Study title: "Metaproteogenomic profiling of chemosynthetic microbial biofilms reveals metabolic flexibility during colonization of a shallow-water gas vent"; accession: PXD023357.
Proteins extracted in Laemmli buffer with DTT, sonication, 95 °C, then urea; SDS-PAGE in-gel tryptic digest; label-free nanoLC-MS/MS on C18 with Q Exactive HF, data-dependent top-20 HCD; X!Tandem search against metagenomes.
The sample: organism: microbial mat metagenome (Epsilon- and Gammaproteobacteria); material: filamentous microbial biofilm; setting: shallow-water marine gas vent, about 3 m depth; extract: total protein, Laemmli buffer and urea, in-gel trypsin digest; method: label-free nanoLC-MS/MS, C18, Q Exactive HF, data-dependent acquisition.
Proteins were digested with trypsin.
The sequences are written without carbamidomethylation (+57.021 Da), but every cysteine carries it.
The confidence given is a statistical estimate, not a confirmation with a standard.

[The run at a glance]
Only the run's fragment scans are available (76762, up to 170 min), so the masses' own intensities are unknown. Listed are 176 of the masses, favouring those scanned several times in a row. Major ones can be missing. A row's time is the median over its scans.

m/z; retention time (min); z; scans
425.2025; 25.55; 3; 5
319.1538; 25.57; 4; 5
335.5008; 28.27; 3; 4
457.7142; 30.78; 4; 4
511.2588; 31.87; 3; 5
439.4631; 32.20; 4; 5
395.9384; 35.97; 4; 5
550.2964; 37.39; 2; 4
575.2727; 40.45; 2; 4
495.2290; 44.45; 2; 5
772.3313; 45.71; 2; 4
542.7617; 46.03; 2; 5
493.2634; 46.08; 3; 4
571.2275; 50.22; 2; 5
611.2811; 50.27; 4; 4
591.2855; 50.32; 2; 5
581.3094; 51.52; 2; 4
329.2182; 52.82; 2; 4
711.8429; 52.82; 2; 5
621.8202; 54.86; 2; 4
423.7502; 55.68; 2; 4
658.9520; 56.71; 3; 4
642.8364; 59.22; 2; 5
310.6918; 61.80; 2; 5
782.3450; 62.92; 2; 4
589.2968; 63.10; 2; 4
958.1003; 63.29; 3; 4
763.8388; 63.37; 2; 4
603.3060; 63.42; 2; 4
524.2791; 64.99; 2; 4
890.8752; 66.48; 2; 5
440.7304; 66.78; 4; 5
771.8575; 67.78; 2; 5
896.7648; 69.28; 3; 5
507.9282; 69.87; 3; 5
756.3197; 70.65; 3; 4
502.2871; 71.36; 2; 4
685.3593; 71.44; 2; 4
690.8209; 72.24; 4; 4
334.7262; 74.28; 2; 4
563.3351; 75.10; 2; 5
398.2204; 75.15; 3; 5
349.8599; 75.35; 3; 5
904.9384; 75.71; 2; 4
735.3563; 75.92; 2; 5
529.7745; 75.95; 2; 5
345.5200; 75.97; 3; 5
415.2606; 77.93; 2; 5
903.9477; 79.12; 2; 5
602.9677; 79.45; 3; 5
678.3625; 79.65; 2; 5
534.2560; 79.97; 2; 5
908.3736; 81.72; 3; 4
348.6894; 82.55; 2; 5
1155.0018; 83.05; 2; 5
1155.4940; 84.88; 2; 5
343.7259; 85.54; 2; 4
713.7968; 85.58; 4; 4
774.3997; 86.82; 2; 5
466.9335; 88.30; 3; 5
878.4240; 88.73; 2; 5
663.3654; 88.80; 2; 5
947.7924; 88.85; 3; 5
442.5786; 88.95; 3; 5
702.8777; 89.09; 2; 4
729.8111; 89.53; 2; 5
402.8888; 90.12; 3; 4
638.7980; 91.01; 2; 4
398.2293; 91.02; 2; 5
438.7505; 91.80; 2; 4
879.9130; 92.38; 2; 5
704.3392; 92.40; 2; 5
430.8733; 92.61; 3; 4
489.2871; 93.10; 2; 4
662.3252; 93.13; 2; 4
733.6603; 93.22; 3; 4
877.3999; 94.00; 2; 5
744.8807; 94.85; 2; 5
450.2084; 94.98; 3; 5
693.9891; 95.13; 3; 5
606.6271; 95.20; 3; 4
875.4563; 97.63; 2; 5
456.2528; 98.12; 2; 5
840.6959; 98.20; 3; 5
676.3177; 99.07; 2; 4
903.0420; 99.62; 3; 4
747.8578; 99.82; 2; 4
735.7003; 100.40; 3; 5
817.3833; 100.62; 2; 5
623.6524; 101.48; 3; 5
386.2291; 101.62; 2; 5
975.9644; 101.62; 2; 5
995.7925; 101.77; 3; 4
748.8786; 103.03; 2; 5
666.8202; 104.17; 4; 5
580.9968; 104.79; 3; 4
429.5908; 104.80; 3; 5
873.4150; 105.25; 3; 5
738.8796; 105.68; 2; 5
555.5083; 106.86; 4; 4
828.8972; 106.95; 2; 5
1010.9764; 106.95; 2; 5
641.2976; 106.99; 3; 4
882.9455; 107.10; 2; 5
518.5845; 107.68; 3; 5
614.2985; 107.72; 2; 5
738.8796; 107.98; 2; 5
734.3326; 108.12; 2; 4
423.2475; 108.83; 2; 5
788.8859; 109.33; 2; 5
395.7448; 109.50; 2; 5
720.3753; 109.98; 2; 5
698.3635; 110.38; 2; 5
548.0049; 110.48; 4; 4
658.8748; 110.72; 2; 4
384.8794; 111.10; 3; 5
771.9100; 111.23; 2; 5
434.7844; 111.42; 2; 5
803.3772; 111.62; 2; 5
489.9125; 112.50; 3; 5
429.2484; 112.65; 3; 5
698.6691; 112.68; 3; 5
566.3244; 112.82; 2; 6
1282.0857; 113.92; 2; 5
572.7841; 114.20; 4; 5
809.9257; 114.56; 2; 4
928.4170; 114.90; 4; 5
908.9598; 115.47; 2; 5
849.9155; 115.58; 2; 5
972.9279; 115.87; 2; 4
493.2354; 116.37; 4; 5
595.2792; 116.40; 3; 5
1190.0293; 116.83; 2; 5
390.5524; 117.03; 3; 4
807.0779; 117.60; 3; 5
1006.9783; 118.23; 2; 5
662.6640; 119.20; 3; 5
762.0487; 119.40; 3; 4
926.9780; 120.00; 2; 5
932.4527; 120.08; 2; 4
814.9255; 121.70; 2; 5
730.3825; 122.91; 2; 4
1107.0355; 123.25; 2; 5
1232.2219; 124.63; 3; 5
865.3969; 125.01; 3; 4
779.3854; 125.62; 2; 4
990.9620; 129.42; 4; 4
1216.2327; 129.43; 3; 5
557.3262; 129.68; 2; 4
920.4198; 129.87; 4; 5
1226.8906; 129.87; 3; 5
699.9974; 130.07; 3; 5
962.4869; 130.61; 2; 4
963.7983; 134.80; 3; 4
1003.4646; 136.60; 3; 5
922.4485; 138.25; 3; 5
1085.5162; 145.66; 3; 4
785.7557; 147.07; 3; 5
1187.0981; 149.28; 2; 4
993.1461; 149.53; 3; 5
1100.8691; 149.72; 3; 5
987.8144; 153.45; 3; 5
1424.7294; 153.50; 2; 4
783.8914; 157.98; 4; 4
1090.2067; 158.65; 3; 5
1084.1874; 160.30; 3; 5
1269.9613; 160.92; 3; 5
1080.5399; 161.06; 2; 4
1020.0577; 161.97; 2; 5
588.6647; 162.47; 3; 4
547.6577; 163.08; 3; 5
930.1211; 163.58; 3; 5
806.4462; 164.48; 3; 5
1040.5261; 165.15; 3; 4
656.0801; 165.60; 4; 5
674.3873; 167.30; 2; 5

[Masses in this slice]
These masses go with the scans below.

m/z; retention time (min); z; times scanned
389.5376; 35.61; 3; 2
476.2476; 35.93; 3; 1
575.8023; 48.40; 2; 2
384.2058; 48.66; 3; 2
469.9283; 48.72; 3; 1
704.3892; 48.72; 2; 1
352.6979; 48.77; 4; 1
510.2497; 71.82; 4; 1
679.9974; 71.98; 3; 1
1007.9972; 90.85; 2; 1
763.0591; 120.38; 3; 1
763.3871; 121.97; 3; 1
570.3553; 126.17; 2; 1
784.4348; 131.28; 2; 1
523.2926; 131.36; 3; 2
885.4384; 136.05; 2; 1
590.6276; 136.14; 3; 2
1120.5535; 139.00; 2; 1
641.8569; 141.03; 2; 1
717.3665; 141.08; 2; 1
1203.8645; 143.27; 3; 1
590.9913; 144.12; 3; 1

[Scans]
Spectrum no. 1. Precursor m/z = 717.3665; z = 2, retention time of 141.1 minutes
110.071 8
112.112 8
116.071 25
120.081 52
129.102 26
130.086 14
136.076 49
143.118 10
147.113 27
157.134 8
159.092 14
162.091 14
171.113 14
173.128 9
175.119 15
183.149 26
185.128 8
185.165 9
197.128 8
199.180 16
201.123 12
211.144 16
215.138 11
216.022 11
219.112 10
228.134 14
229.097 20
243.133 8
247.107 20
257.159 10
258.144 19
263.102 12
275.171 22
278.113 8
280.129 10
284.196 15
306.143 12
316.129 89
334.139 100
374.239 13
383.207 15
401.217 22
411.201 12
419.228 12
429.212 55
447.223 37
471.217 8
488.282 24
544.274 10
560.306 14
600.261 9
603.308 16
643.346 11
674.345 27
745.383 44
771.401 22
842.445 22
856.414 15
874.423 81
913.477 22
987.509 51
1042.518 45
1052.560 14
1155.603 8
Top hit: no confident match

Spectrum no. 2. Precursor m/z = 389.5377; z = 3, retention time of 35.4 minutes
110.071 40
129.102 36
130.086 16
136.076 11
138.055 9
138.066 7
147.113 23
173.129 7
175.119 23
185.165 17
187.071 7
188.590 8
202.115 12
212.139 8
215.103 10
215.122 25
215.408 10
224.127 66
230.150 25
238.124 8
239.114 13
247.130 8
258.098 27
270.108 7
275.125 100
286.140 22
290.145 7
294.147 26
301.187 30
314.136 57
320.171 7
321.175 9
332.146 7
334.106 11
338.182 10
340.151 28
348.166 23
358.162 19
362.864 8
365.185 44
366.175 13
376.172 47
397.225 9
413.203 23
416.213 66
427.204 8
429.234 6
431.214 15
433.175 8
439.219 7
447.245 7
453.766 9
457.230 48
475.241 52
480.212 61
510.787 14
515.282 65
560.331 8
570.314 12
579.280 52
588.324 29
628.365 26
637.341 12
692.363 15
Top hit: HHTVIVS[Formyl]AM[Oxidation]K
How sure: 0.90
Annotated peaks:
275.125 b2
416.213 y4-CH4SO
515.282 y5-CH4SO
480.212 y4
475.241 b4
579.280 y5
457.230 b4-H2O
376.172 b3
365.185 y3
110.071 imm(H)
129.102 y1-H2O
301.187 y3-CH4SO
588.324 b5
294.147 y2
628.365 y6-CH4SO
230.150 y2-CH4SO
147.113 y1
286.140 internal VS[Formyl]A
358.162 b3-H2O
130.086 y1-NH3
692.363 y6
239.114 internal HT
570.314 b5-H2O
334.106 internal S[Formyl]AM[Oxidation]
215.103 internal VS[Formyl]
338.182 internal HTV
247.130 a2
433.175 internal VS[Formyl]AM[Oxidation]
560.331 a5
238.124 b4 2+
188.590 b3 2+
447.245 a4
187.071 internal S[Formyl]A
138.066 b2 2+
290.145 y5 2+
320.171 internal HTV-H2O

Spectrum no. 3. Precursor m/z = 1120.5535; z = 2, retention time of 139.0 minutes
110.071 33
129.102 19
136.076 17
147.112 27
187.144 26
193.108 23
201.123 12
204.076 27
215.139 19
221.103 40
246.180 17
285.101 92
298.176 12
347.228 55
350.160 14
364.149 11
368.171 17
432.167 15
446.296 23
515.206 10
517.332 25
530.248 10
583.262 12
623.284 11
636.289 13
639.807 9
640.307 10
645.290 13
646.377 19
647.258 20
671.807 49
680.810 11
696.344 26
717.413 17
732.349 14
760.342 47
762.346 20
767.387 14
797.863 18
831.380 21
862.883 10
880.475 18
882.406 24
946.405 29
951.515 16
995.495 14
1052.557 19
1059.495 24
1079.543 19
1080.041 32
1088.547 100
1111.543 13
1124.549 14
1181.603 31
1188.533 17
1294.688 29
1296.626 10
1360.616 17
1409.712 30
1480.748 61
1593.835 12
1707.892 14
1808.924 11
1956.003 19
Top hit: HM[Oxidation]FTNLADIETAYAEAVTVK
How sure: 0.99
Annotated peaks:
1088.547 precursor-CH4SO 2+
285.101 b2
1480.748 y14
347.228 y3
671.807 b12-H2O 2+
760.342 b6
221.103 b2-CH4SO
110.071 imm(H)
1181.603 y11
1409.712 y13
1294.688 y12
946.405 b8
147.112 y1
696.344 b6-CH4SO
517.332 y5
1059.495 b9
882.406 b8-CH4SO
446.296 y4
831.380 b7
762.346 b13 2+
647.258 b5
1956.003 y18
1052.557 y10
129.102 y1-H2O
646.377 y6
880.475 y8
797.863 b14 2+
717.413 y7
1360.616 b12
1188.533 b10
368.171 b3-CH4SO
246.180 y2
136.076 imm(Y)
951.515 y9
432.167 b3
767.387 b7-CH4SO
732.349 a6
995.495 b9-CH4SO
645.290 b11 2+
636.289 b11-H2O 2+
1111.543 precursor-H2O 2+
201.123 internal VT
1593.835 y15
583.262 b5-CH4SO
1808.924 y17
680.810 b12 2+
364.149 internal YAE
515.206 b4-H2O
1296.626 b12-CH4SO

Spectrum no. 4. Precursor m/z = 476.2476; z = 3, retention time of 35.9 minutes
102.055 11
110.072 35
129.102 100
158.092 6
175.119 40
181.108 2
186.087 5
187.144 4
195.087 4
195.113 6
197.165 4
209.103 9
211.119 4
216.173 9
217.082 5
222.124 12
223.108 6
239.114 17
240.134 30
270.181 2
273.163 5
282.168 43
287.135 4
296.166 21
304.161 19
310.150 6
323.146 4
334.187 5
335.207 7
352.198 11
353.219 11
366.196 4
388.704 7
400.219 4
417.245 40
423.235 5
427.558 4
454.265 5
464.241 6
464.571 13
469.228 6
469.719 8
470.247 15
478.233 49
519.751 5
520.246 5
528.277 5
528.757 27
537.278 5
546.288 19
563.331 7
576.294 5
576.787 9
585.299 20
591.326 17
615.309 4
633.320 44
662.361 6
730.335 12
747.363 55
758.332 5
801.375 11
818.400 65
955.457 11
Top hit: EKLTHANSEIER
How sure: 0.99
Annotated peaks:
818.400 y7
747.363 y6
478.233 y8 2+
633.320 y5
175.119 y1
417.245 y3
110.072 imm(H)
240.134 b2-H2O
528.757 y9 2+
296.166 b5-H2O 2+
585.299 y10 2+
304.161 y2
546.288 y4
591.326 b5-H2O
239.114 internal TH
470.247 precursor-H2O 3+
730.335 y6-NH3
352.198 internal LTH
955.457 y8
801.375 y7-NH3
353.219 b3-H2O
102.055 a1
209.103 internal HA
576.787 y10-NH3 2+
469.719 y8-NH3 2+
388.704 b7-H2O 2+
662.361 b6-H2O
469.228 y8-H2O 2+
310.150 internal THA
158.092 y1-NH3
217.082 internal SE
519.751 y9-H2O 2+
520.246 y9-NH3 2+
528.277 y4-H2O
334.187 internal LTH-H2O
576.294 y10-H2O 2+
186.087 internal AN
454.265 b4-H2O
423.235 internal LTHA
287.135 y2-NH3
615.309 y5-H2O
323.146 internal HAN
211.119 internal TH-CO
400.219 y3-NH3
181.108 internal HA-CO

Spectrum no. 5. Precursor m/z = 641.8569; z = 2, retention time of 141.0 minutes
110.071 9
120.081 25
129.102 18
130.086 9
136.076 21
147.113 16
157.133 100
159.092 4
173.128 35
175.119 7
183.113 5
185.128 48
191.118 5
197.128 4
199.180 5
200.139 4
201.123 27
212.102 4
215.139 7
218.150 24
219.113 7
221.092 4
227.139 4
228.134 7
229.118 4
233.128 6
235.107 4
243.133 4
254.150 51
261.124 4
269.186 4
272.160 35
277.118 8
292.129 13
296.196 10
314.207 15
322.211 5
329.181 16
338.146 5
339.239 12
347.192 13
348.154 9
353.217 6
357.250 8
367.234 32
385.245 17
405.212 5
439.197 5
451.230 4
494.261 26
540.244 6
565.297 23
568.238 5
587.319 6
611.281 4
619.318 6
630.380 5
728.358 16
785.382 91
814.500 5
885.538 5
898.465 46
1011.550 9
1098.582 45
Top hit: AISLLGYAFEAK
How sure: 0.99
Annotated peaks:
157.133 a2
785.382 y7
254.150 b3-H2O
185.128 b2
898.465 y8
1098.582 y10
272.160 b3
367.234 b4-H2O
201.123 y2-NH3
494.261 y4
120.081 imm(F)
218.150 y2
565.297 y5
136.076 imm(Y)
129.102 y1-H2O
385.245 b4
329.181 y3-H2O
728.358 y6
147.113 y1
314.207 internal ISL
292.129 internal GYA
347.192 y3
296.196 internal ISL-H2O
130.086 y1-NH3
348.154 internal AFE
1011.550 y9
277.118 internal FE
357.250 a4
219.113 internal AF
191.118 internal AF-CO
405.212 internal LGYA
439.197 internal GYAF
235.107 internal YA
200.139 y2-H2O
221.092 internal GY

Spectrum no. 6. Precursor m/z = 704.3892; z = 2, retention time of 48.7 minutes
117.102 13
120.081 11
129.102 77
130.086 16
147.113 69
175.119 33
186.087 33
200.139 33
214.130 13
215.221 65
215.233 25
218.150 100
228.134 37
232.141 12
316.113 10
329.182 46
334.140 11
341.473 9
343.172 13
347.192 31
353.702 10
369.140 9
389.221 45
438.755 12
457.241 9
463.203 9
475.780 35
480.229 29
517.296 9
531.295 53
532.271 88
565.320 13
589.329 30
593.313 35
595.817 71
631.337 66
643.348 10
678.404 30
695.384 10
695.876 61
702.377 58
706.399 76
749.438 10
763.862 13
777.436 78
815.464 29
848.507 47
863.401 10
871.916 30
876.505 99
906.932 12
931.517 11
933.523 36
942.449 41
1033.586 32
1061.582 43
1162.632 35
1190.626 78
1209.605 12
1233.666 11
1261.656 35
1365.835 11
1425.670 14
Top hit: GREHILAVGQEAK
How sure: 0.99
Annotated peaks:
218.150 y2
876.505 b8
532.271 y5
1190.626 b11
777.436 b7
129.102 y1-H2O
706.399 b6
595.817 b11 2+
147.113 y1
631.337 y6
695.876 precursor-NH3 2+
702.377 y7
531.295 b10 2+
848.507 a8
329.182 y3-H2O
389.221 b7 2+
1061.582 b10
228.134 internal AVG
933.523 b9
1162.632 a11
1261.656 b12
593.313 b5
186.087 internal GQ
200.139 y2-H2O
1033.586 a10
347.192 y3
678.404 a6
815.464 y8
480.229 b4
130.086 y1-NH3
343.172 b3
214.130 b2
565.320 a5
438.755 b8 2+
1233.666 a12
695.384 precursor-H2O 2+
353.702 b6 2+
749.438 a7
457.241 y4-H2O
463.203 b4-NH3

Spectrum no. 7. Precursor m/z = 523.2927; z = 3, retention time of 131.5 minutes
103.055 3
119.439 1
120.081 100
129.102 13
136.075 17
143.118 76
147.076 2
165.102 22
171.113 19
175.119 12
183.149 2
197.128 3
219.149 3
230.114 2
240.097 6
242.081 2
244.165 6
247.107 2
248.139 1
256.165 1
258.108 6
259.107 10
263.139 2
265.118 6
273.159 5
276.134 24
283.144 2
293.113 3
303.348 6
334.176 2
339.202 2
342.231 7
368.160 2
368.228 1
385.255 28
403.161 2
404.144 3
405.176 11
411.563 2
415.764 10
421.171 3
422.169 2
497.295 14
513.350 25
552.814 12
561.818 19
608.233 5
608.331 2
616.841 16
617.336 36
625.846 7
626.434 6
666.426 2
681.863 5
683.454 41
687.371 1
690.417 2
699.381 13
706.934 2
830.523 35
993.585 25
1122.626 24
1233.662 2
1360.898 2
Top hit: AVFQEYFGIKPLR
How sure: 0.99
Annotated peaks:
120.081 imm(F)
143.118 a2
683.454 y6
617.336 y10-NH3 2+
830.523 y7
385.255 y3
513.350 y4
993.585 y8
1122.626 y9
276.134 internal FQ
171.113 b2
561.818 y9 2+
136.075 imm(Y)
616.841 y10-H2O 2+
497.295 y8 2+
699.381 y11 2+
552.814 y9-H2O 2+
175.119 y1
405.176 internal FQE
415.764 y7 2+
625.846 y10 2+
342.231 y6 2+
265.118 internal EY-CO
258.108 internal QE
626.434 y5
240.097 internal QE-H2O
421.171 internal QEY
293.113 internal EY
1233.662 y10-NH3
368.160 internal YFG
666.426 y6-NH3
403.161 internal QEY-H2O
230.114 internal QE-CO
368.228 y3-NH3
248.139 internal FQ-CO

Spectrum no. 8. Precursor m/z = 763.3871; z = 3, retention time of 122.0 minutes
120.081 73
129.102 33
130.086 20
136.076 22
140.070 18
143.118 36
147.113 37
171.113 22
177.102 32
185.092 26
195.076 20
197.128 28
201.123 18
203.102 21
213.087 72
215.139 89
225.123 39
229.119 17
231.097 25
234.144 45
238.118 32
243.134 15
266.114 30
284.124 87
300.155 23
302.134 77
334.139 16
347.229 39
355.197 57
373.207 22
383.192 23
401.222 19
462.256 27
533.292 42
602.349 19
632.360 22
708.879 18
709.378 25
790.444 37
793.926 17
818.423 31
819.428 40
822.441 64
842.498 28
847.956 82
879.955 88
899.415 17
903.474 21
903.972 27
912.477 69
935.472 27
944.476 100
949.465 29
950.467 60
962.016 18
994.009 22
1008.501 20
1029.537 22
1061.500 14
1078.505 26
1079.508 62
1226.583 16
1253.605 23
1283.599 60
Top hit: ETAVEN[Deamidated]GGIGRVDM[Oxidation]PLVADLSK
How sure: 0.99
Annotated peaks:
944.476 y18 2+
879.955 y17 2+
284.124 b3-H2O
847.956 y17-CH4SO 2+
302.134 b3
213.087 b2-H2O
912.477 y18-CH4SO 2+
822.441 y16 2+
234.144 y2
533.292 y5
347.229 y3
147.113 y1
790.444 y16-CH4SO 2+
129.102 y1-H2O
842.498 y8
935.472 y18-H2O 2+
462.256 y4
231.097 b2
709.378 y13 2+ 13C
300.155 internal AVE
383.192 b4-H2O
994.009 y19 2+
1029.537 y20 2+
632.360 y6
203.102 a2
130.086 y1-NH3
708.879 y13 2+
962.016 y19-CH4SO 2+
793.926 y15 2+

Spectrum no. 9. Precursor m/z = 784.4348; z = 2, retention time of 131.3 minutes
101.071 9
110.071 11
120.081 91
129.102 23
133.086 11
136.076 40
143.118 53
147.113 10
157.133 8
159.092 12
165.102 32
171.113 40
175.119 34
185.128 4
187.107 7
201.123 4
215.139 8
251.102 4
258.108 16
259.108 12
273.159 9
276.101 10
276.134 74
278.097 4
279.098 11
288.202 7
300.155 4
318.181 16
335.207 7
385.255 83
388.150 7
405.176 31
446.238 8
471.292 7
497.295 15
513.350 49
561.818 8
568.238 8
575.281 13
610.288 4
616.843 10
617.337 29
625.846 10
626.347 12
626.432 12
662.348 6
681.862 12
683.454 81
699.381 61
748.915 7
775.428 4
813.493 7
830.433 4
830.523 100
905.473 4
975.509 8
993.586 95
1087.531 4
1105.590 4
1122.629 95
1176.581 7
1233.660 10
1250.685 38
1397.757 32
The same neutral mass as scan 7, in a different charge state and at about the same time. Recurring here: scan 7's y6, y7, y8, y8 2+, y9, y9 2+, y10 2+ and y11 2+.
Top hit: AVFQEYFGIKPLR
How sure: 0.99
Annotated peaks:
830.523 y7
993.586 y8
1122.629 y9
120.081 imm(F)
385.255 y3
683.454 y6
276.134 internal FQ
699.381 y11 2+
143.118 a2
513.350 y4
171.113 b2
136.076 imm(Y)
1250.685 y10
175.119 y1
1397.757 y11
405.176 internal FQE
617.337 y10-NH3 2+
318.181 b3
258.108 internal QE
497.295 y8 2+
575.281 b5
626.347 y10 2+ 13C
626.432 y5
625.846 y10 2+
616.843 y10-H2O 2+
1233.660 y10-NH3
101.071 imm(Q)
446.238 b4
568.238 internal FQEY
561.818 y9 2+
748.915 y12 2+
288.202 y2
813.493 y7-NH3
775.428 precursor-H2O 2+

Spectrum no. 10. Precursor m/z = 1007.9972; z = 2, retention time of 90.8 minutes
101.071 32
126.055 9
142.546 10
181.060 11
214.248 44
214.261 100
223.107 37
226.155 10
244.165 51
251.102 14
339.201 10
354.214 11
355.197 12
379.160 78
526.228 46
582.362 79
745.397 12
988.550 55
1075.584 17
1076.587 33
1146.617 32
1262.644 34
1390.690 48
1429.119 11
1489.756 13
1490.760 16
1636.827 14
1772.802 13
Top hit: SYQFVEDASPTAHPIQPK
How sure: 0.99
Annotated peaks:
582.362 y5
379.160 b3
988.550 y9
244.165 y2
1390.690 y13
526.228 b4
223.107 a2
1146.617 y11
101.071 imm(Q)
1075.584 y10
1490.760 y14 13C
1636.827 y15
251.102 b2
1489.756 y14
355.197 y3-NH3
354.214 y3-H2O
226.155 y2-H2O
339.201 internal PIQ

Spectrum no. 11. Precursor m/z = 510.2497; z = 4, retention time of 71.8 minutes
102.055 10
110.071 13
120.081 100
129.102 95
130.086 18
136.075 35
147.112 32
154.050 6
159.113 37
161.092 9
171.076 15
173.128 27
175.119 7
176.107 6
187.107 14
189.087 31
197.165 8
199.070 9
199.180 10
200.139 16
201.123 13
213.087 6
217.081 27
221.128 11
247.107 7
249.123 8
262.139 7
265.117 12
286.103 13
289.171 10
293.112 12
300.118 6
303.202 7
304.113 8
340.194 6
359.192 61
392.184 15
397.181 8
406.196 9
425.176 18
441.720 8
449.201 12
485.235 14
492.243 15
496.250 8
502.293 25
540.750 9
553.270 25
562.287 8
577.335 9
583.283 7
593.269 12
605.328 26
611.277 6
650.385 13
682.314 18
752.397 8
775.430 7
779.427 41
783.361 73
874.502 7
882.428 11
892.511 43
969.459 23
Top hit: AKEYIFTSESVTEGHPDK
How sure: 0.99
Annotated peaks:
120.081 imm(F)
129.102 y1-H2O
783.361 y7
359.192 y3
159.113 internal SV-CO
136.075 imm(Y)
147.112 y1
189.087 internal TS
217.081 internal SE
173.128 internal VT-CO
605.328 b5
553.270 y5
969.459 y9
682.314 y6
130.086 y1-NH3
425.176 internal TEGH
200.139 b2
171.076 internal TS-H2O
492.243 b4
392.184 y7 2+
187.107 internal SV
485.235 y9 2+
286.103 internal SES-H2O
110.071 imm(H)
201.123 internal VT
593.269 y11 2+
265.117 internal EY-CO
293.112 internal EY
221.128 internal FT-CO
882.428 y8
102.055 imm(E)
577.335 a5
161.092 internal TS-CO
540.750 y10-H2O 2+
406.196 internal EYI
199.070 internal SE-H2O
304.113 internal SES
441.720 y8 2+
249.123 internal FT
496.250 y4
752.397 b6
262.139 y2
213.087 internal PD

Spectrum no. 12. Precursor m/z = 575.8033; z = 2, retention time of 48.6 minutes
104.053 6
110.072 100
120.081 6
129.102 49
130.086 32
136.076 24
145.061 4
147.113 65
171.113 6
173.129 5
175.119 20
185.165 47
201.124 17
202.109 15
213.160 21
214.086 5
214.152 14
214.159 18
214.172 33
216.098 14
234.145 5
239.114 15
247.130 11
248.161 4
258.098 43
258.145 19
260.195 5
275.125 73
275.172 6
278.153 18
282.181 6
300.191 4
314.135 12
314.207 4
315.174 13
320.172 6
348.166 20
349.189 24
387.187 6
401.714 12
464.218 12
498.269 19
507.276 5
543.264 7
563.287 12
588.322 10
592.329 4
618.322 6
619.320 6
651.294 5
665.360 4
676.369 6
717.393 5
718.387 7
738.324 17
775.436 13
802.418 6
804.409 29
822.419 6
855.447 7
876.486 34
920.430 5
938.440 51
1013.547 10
Relative to scan 2, the neutral mass is about 16.00 Da lighter. Recurring here: that scan's b2, b5 and y1. Moved by the same mass: scan 2's y2 to 278.153, y3 to 349.189, y4 to 464.218, y5 to 563.287, y6 to 676.369.
Top hit: HHTVIVS[Formyl]AMK
How sure: 0.90
Annotated peaks:
110.072 imm(H)
275.125 b2
147.113 y1
129.102 y1-H2O
185.165 internal VI-CO
876.486 y8
130.086 y1-NH3
349.189 y3
213.160 internal VI
498.269 y9-H2O 2+
278.153 y2
201.124 internal TV
239.114 internal HT
775.436 y7
401.714 b7 2+
464.218 y4
563.287 y5
247.130 a2
1013.547 y9
588.322 b5
855.447 b8-H2O
104.053 imm(M)
676.369 y6
802.418 b7
507.276 y9 2+
173.129 internal TV-CO
314.207 internal TVI

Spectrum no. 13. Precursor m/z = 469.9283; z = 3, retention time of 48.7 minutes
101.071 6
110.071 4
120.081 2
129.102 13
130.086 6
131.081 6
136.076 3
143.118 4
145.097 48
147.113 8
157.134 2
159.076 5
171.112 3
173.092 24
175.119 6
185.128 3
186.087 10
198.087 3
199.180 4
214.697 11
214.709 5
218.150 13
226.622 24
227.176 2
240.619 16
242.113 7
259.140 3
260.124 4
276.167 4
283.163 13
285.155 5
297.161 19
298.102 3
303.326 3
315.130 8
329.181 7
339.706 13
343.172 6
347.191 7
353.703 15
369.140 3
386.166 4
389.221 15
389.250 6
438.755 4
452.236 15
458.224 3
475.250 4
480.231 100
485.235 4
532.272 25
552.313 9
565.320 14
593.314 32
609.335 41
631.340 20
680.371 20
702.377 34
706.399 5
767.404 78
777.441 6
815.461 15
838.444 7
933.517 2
Same neutral mass as scan 6, in a different charge state and at about the same time. The peaks in common include that scan's b9, y1, y2, y3, y5, y6, y7 and y8.
Top hit: GREHILAVGQEAK
How sure: 0.99
Annotated peaks:
480.231 b4
702.377 y7
593.314 b5
532.272 y5
631.340 y6
297.161 b5 2+
240.619 b4 2+
815.461 y8
452.236 a4
389.221 b7 2+
353.703 b6 2+
565.320 a5
218.150 y2
129.102 y1-H2O
186.087 internal GQ
315.130 internal GQE
147.113 y1
347.191 y3
329.181 y3-H2O
777.441 b7
130.086 y1-NH3
343.172 b3
101.071 imm(Q)
285.155 internal VGQ
706.399 b6
143.118 internal AV-CO
199.180 internal IL-CO
386.166 internal GQEA
475.250 y4
438.755 b8 2+
110.071 imm(H)
185.128 internal LA
171.112 internal AV
458.224 y4-NH3
227.176 internal IL
157.134 internal LA-CO
933.517 b9
Likely also present: TASAGYLTR (2+), giving b2 173.092, y1 175.119, b3 260.124, y2 276.167, y3 389.250, y4 552.313, y5 609.335, y6 680.371, y7 767.404, y8 838.444

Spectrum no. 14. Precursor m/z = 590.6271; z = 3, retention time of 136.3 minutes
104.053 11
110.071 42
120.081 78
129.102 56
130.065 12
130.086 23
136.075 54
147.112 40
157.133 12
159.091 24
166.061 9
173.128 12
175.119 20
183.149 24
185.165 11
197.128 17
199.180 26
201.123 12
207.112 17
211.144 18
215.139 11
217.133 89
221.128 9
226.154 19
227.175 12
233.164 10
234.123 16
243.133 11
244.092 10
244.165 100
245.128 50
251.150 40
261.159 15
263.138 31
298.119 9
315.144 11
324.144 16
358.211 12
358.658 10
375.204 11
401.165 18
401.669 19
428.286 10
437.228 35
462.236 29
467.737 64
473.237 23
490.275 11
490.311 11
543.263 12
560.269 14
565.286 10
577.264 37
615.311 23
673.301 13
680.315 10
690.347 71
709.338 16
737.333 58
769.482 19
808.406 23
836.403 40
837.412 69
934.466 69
Top hit: IHWQDGVPFIDSMPK
How sure: 0.99
Annotated peaks:
244.165 y2
217.133 internal PF-CO
120.081 imm(F)
690.347 y6
837.412 y7
934.466 y8
467.737 y8 2+
737.333 b6
129.102 y1-H2O
245.128 internal PF
110.071 imm(H)
836.403 b7
251.150 b2
147.112 y1
577.264 y5
437.228 b3
462.236 y4
159.091 imm(W)
130.086 y1-NH3
473.237 internal PFID
808.406 a7
226.154 y2-H2O
197.128 internal VP
709.338 a6
324.144 internal HW
261.159 internal FI
560.269 internal PFIDS
358.211 internal PFI
315.144 internal WQ
104.053 imm(M)
375.204 y3
244.092 internal QD
233.164 internal FI-CO
565.286 b4
680.315 b5

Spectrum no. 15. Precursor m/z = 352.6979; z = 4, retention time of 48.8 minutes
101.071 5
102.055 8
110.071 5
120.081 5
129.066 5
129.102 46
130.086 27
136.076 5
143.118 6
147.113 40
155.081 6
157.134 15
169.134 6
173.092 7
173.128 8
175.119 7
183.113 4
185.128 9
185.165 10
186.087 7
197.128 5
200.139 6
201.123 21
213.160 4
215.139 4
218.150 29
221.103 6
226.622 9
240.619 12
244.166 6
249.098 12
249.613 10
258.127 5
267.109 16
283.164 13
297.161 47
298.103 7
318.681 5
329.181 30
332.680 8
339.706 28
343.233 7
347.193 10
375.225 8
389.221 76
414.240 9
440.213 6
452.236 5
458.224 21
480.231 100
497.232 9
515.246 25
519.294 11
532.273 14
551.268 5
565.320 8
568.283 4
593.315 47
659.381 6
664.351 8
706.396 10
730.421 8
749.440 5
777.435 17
The same neutral mass as scan 13, at another charge and at about the same time. Shared peaks include that scan's b5 2+, b6, b7, b7 2+, y1, y2, y3 and y5.
Top hit: GREHILAVGQEAK
How sure: 0.99
Annotated peaks:
480.231 b4
389.221 b7 2+
297.161 b5 2+
593.315 b5
129.102 y1-H2O
147.113 y1
329.181 y3-H2O
218.150 y2
130.086 y1-NH3
515.246 y5-NH3
201.123 y2-NH3
458.224 y4-NH3
777.435 b7
267.109 internal EH
157.134 internal LA-CO
532.273 y5
249.098 internal EH-H2O
240.619 b4 2+
347.193 y3
706.396 b6
185.128 internal LA
565.320 a5
102.055 imm(E)
186.087 internal GQ
200.139 y2-H2O
452.236 a4
110.071 imm(H)
101.071 imm(Q)
258.127 y5-NH3 2+
749.440 a7

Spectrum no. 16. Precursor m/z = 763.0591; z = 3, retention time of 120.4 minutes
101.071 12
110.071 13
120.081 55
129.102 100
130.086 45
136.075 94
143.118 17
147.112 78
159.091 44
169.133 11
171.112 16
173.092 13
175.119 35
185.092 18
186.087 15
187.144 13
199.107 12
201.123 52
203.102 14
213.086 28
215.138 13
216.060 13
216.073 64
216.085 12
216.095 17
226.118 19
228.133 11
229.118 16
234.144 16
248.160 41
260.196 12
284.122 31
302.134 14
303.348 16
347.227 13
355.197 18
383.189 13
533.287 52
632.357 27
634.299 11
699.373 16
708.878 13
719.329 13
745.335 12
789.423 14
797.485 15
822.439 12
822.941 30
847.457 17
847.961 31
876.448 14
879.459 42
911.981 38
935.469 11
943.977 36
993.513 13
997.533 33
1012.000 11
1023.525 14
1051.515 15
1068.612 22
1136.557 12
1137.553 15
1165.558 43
Compared with scan 8, this peptide measures about 0.98 Da lighter. Recurring here: scan 8's b3, y1, y2, y3, y5, y6, y13 2+ and y16 2+. Shifted by that mass, divided by the ion's charge: scan 8's y17 2+ to 879.459, y18 2+ to 943.977, y19 2+ to 993.513.
Top hit: ETAVENGGIGRVDM[Oxidation]PLVADLSK
How sure: 0.90
Annotated peaks:
129.102 y1-H2O
147.112 y1
533.287 y5
130.086 y1-NH3
879.459 y17 2+
911.981 y18-CH4SO 2+
943.977 y18 2+
847.961 y17-CH4SO 2+ 13C
284.122 b3-H2O
213.086 b2-H2O
632.357 y6
847.457 y17-CH4SO 2+
234.144 y2
302.134 b3
203.102 a2
993.513 y19 2+
383.189 b4-H2O
708.878 y13 2+
347.227 y3
822.439 y16 2+
935.469 y18-NH3 2+
228.133 internal GGI

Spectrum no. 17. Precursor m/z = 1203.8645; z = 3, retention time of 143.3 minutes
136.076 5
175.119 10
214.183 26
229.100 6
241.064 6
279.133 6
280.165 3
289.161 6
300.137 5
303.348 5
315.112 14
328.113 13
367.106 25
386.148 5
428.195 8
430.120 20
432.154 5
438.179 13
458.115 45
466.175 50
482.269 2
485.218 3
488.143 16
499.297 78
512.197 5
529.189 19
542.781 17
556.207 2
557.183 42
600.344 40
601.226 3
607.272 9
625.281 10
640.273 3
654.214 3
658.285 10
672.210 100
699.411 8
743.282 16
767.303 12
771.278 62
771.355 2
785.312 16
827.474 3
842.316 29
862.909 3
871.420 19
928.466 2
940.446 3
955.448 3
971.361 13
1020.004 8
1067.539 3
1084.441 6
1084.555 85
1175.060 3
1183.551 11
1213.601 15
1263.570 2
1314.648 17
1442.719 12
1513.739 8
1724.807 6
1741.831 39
Top hit: unknown

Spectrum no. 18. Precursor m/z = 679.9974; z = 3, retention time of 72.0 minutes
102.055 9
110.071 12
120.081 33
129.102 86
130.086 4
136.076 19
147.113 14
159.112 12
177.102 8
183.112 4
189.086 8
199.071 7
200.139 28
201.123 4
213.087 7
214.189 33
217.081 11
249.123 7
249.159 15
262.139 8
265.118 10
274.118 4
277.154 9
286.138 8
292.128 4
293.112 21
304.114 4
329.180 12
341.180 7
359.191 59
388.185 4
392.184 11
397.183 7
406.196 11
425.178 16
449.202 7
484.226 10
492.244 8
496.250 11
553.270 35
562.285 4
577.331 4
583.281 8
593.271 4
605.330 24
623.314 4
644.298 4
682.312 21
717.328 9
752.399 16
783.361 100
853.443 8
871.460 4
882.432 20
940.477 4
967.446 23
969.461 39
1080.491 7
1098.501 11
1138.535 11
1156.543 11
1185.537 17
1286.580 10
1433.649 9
Same neutral mass as scan 11, at another charge and at about the same time. Shared peaks include scan 11's y4, y5, y6, y7, y7 2+, y8, y9 and y11 2+.
Top hit: AKEYIFTSESVTEGHPDK
How sure: 0.99
Annotated peaks:
783.361 y7
129.102 y1-H2O
359.191 y3
969.461 y9
553.270 y5
120.081 imm(F)
200.139 b2
605.330 b5
293.112 internal EY
682.312 y6
882.432 y8
136.076 imm(Y)
1185.537 y11
425.178 internal TEGH
752.399 b6
249.159 internal YI-CO
147.113 y1
110.071 imm(H)
329.180 b3
496.250 y4
217.081 internal SE
406.196 internal EYI
1098.501 y10
1156.543 b10
1138.535 b10-H2O
392.184 y7 2+
265.118 internal EY-CO
1286.580 y12
102.055 imm(E)
1433.649 y13
277.154 internal YI
717.328 y13 2+
262.139 y2
492.244 b4
853.443 b7
189.086 internal TS
249.123 internal FT
199.071 internal SE-H2O
213.087 internal PD
1080.491 y10-H2O
341.180 y3-H2O
201.123 internal VT
940.477 b8
304.114 internal SES
183.112 b2-NH3
593.271 y11 2+
388.185 internal EYI-H2O
577.331 a5
130.086 y1-NH3

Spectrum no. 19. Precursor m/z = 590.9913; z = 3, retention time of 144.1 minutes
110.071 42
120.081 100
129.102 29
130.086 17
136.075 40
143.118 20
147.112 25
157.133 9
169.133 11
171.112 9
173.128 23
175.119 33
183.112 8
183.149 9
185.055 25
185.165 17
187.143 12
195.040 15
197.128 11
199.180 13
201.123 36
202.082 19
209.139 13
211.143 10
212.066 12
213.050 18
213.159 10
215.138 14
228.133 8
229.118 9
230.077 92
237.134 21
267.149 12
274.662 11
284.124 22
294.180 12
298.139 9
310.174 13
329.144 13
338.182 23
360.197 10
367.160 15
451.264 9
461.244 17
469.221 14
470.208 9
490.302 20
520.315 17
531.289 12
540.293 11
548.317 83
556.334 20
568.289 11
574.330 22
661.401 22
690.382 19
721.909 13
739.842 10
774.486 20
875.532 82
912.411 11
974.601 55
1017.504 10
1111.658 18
Top hit: DNVMSIHVTLLPYIR
How sure: 0.99
Annotated peaks:
230.077 b2
548.317 y4
875.532 y7
974.601 y8
110.071 imm(H)
136.075 imm(Y)
201.123 internal SI
175.119 y1
173.128 internal SI-CO
338.182 internal SIH
661.401 y5
237.134 internal HV
556.334 y9 2+
774.486 y6
202.082 a2
1111.658 y9
213.050 b2-NH3
215.138 internal TL
469.221 internal MSIH
721.909 y12 2+
329.144 b3
209.139 internal HV-CO
212.066 b2-H2O
187.143 internal TL-CO
531.289 y4-NH3
274.662 y4 2+
197.128 internal TL-H2O
211.143 internal LP
451.264 y3
183.149 internal LP-CO
183.112 internal SI-H2O

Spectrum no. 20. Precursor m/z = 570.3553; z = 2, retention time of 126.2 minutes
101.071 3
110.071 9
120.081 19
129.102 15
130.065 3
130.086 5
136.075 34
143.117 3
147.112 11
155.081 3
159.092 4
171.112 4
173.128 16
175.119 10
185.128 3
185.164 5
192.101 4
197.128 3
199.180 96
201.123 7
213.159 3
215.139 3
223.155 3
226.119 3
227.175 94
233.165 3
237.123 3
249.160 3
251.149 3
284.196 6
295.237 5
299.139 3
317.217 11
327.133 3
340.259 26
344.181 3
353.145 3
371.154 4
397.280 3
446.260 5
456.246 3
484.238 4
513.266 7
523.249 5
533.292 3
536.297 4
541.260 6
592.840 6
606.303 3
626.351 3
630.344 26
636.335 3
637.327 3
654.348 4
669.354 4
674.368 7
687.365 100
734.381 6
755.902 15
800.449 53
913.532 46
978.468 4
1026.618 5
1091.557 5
Top hit: LLLIGPSEGIK
How sure: 0.99
Annotated peaks:
687.365 y7
199.180 a2
227.175 b2
800.449 y8
913.532 y9
340.259 b3
630.344 y6
129.102 y1-H2O
147.112 y1
317.217 y3
284.196 internal LIG
130.086 y1-NH3
446.260 y4
1026.618 y10
371.154 internal GPSE
171.112 internal IG
669.354 y7-H2O
484.238 internal PSEGI
397.280 internal LLIG
533.292 y5
155.081 internal GP
143.117 internal IG-CO

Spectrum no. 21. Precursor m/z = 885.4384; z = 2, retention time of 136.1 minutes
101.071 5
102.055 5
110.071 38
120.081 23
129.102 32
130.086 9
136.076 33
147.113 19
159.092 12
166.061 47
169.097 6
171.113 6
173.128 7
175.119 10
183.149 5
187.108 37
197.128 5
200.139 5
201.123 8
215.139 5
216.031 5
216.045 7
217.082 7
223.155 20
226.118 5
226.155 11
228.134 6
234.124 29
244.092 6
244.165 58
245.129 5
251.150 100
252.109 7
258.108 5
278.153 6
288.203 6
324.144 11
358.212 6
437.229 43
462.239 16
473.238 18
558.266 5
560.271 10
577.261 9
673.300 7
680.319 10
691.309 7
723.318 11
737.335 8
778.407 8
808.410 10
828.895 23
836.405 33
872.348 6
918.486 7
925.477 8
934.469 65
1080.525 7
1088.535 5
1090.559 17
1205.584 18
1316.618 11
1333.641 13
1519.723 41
Same neutral mass as scan 14, in a different charge state and at about the same time. Recurring here: scan 14's b5, b6, b7, y1, y2, y4, y5 and y8.
Top hit: IHWQDGVPFIDSMPK
How sure: 0.99
Annotated peaks:
251.150 b2
934.469 y8
244.165 y2
437.229 b3
1519.723 y13
110.071 imm(H)
836.405 b7
129.102 y1-H2O
828.895 y14 2+
120.081 imm(F)
223.155 a2
147.113 y1
473.238 internal PFID
1205.584 y11
1090.559 y10
462.239 y4
1333.641 y12
159.092 imm(W)
324.144 internal HW
226.155 y2-H2O
1316.618 y12-NH3
808.410 a7
560.271 internal PFIDS
680.319 b5
130.086 y1-NH3
577.261 y5
737.335 b6
691.309 internal PFIDSM
1080.525 b9
244.092 internal QD
358.212 internal PFI
197.128 internal VP
101.071 imm(Q)
245.129 internal PF

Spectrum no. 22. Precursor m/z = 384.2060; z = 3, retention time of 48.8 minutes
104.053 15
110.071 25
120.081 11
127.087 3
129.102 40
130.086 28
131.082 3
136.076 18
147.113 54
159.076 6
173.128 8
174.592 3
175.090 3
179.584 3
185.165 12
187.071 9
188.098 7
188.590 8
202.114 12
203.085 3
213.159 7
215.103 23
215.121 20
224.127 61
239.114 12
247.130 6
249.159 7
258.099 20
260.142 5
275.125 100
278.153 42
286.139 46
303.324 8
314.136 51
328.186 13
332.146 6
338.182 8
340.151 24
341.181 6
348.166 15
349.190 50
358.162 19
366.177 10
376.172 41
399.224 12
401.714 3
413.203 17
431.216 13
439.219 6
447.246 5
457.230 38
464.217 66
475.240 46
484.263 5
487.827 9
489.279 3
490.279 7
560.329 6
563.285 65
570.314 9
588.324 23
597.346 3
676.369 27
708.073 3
The same neutral mass as scan 12, at another charge and at about the same time. The peaks in common include that scan's b5, b7 2+, y1, y2, y3, y4, y5 and y6.
Top hit: HHTVIVS[Formyl]AMK
How sure: 0.90
Annotated peaks:
275.125 b2
464.217 y4
563.285 y5
147.113 y1
349.190 y3
475.240 b4
286.139 internal VS[Formyl]A
278.153 y2
376.172 b3
129.102 y1-H2O
457.230 b4-H2O
130.086 y1-NH3
676.369 y6
110.071 imm(H)
588.324 b5
215.103 internal VS[Formyl]
358.162 b3-H2O
104.053 imm(M)
328.186 internal IVS[Formyl]
399.224 internal IVS[Formyl]A
239.114 internal HT
185.165 internal VI-CO
570.314 b5-H2O
187.071 internal S[Formyl]A
188.590 b3 2+
338.182 internal HTV
213.159 internal VI
560.329 a5
159.076 internal S[Formyl]A-CO
247.130 a2
447.246 a4
260.142 y2-H2O
203.085 internal AM
175.090 internal AM-CO
401.714 b7 2+
179.584 b3-H2O 2+

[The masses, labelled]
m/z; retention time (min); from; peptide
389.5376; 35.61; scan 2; HHTVIVS[Formyl]AM[Oxidation]K
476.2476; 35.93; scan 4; EKLTHANSEIER
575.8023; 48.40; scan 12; HHTVIVS[Formyl]AMK
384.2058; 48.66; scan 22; HHTVIVS[Formyl]AMK
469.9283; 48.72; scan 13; GREHILAVGQEAK
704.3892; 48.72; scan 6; GREHILAVGQEAK
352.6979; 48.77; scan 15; GREHILAVGQEAK
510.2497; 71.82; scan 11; AKEYIFTSESVTEGHPDK
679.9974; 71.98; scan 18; AKEYIFTSESVTEGHPDK
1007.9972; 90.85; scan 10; SYQFVEDASPTAHPIQPK
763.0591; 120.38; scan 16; ETAVENGGIGRVDM[Oxidation]PLVADLSK
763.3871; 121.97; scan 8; ETAVEN[Deamidated]GGIGRVDM[Oxidation]PLVADLSK
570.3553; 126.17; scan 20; LLLIGPSEGIK
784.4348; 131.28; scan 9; AVFQEYFGIKPLR
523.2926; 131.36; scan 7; AVFQEYFGIKPLR
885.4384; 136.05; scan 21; IHWQDGVPFIDSMPK
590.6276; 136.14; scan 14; IHWQDGVPFIDSMPK
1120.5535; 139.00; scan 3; HM[Oxidation]FTNLADIETAYAEAVTVK
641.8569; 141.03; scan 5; AISLLGYAFEAK
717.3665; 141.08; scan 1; unassigned
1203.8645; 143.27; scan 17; unassigned
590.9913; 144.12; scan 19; DNVMSIHVTLLPYIR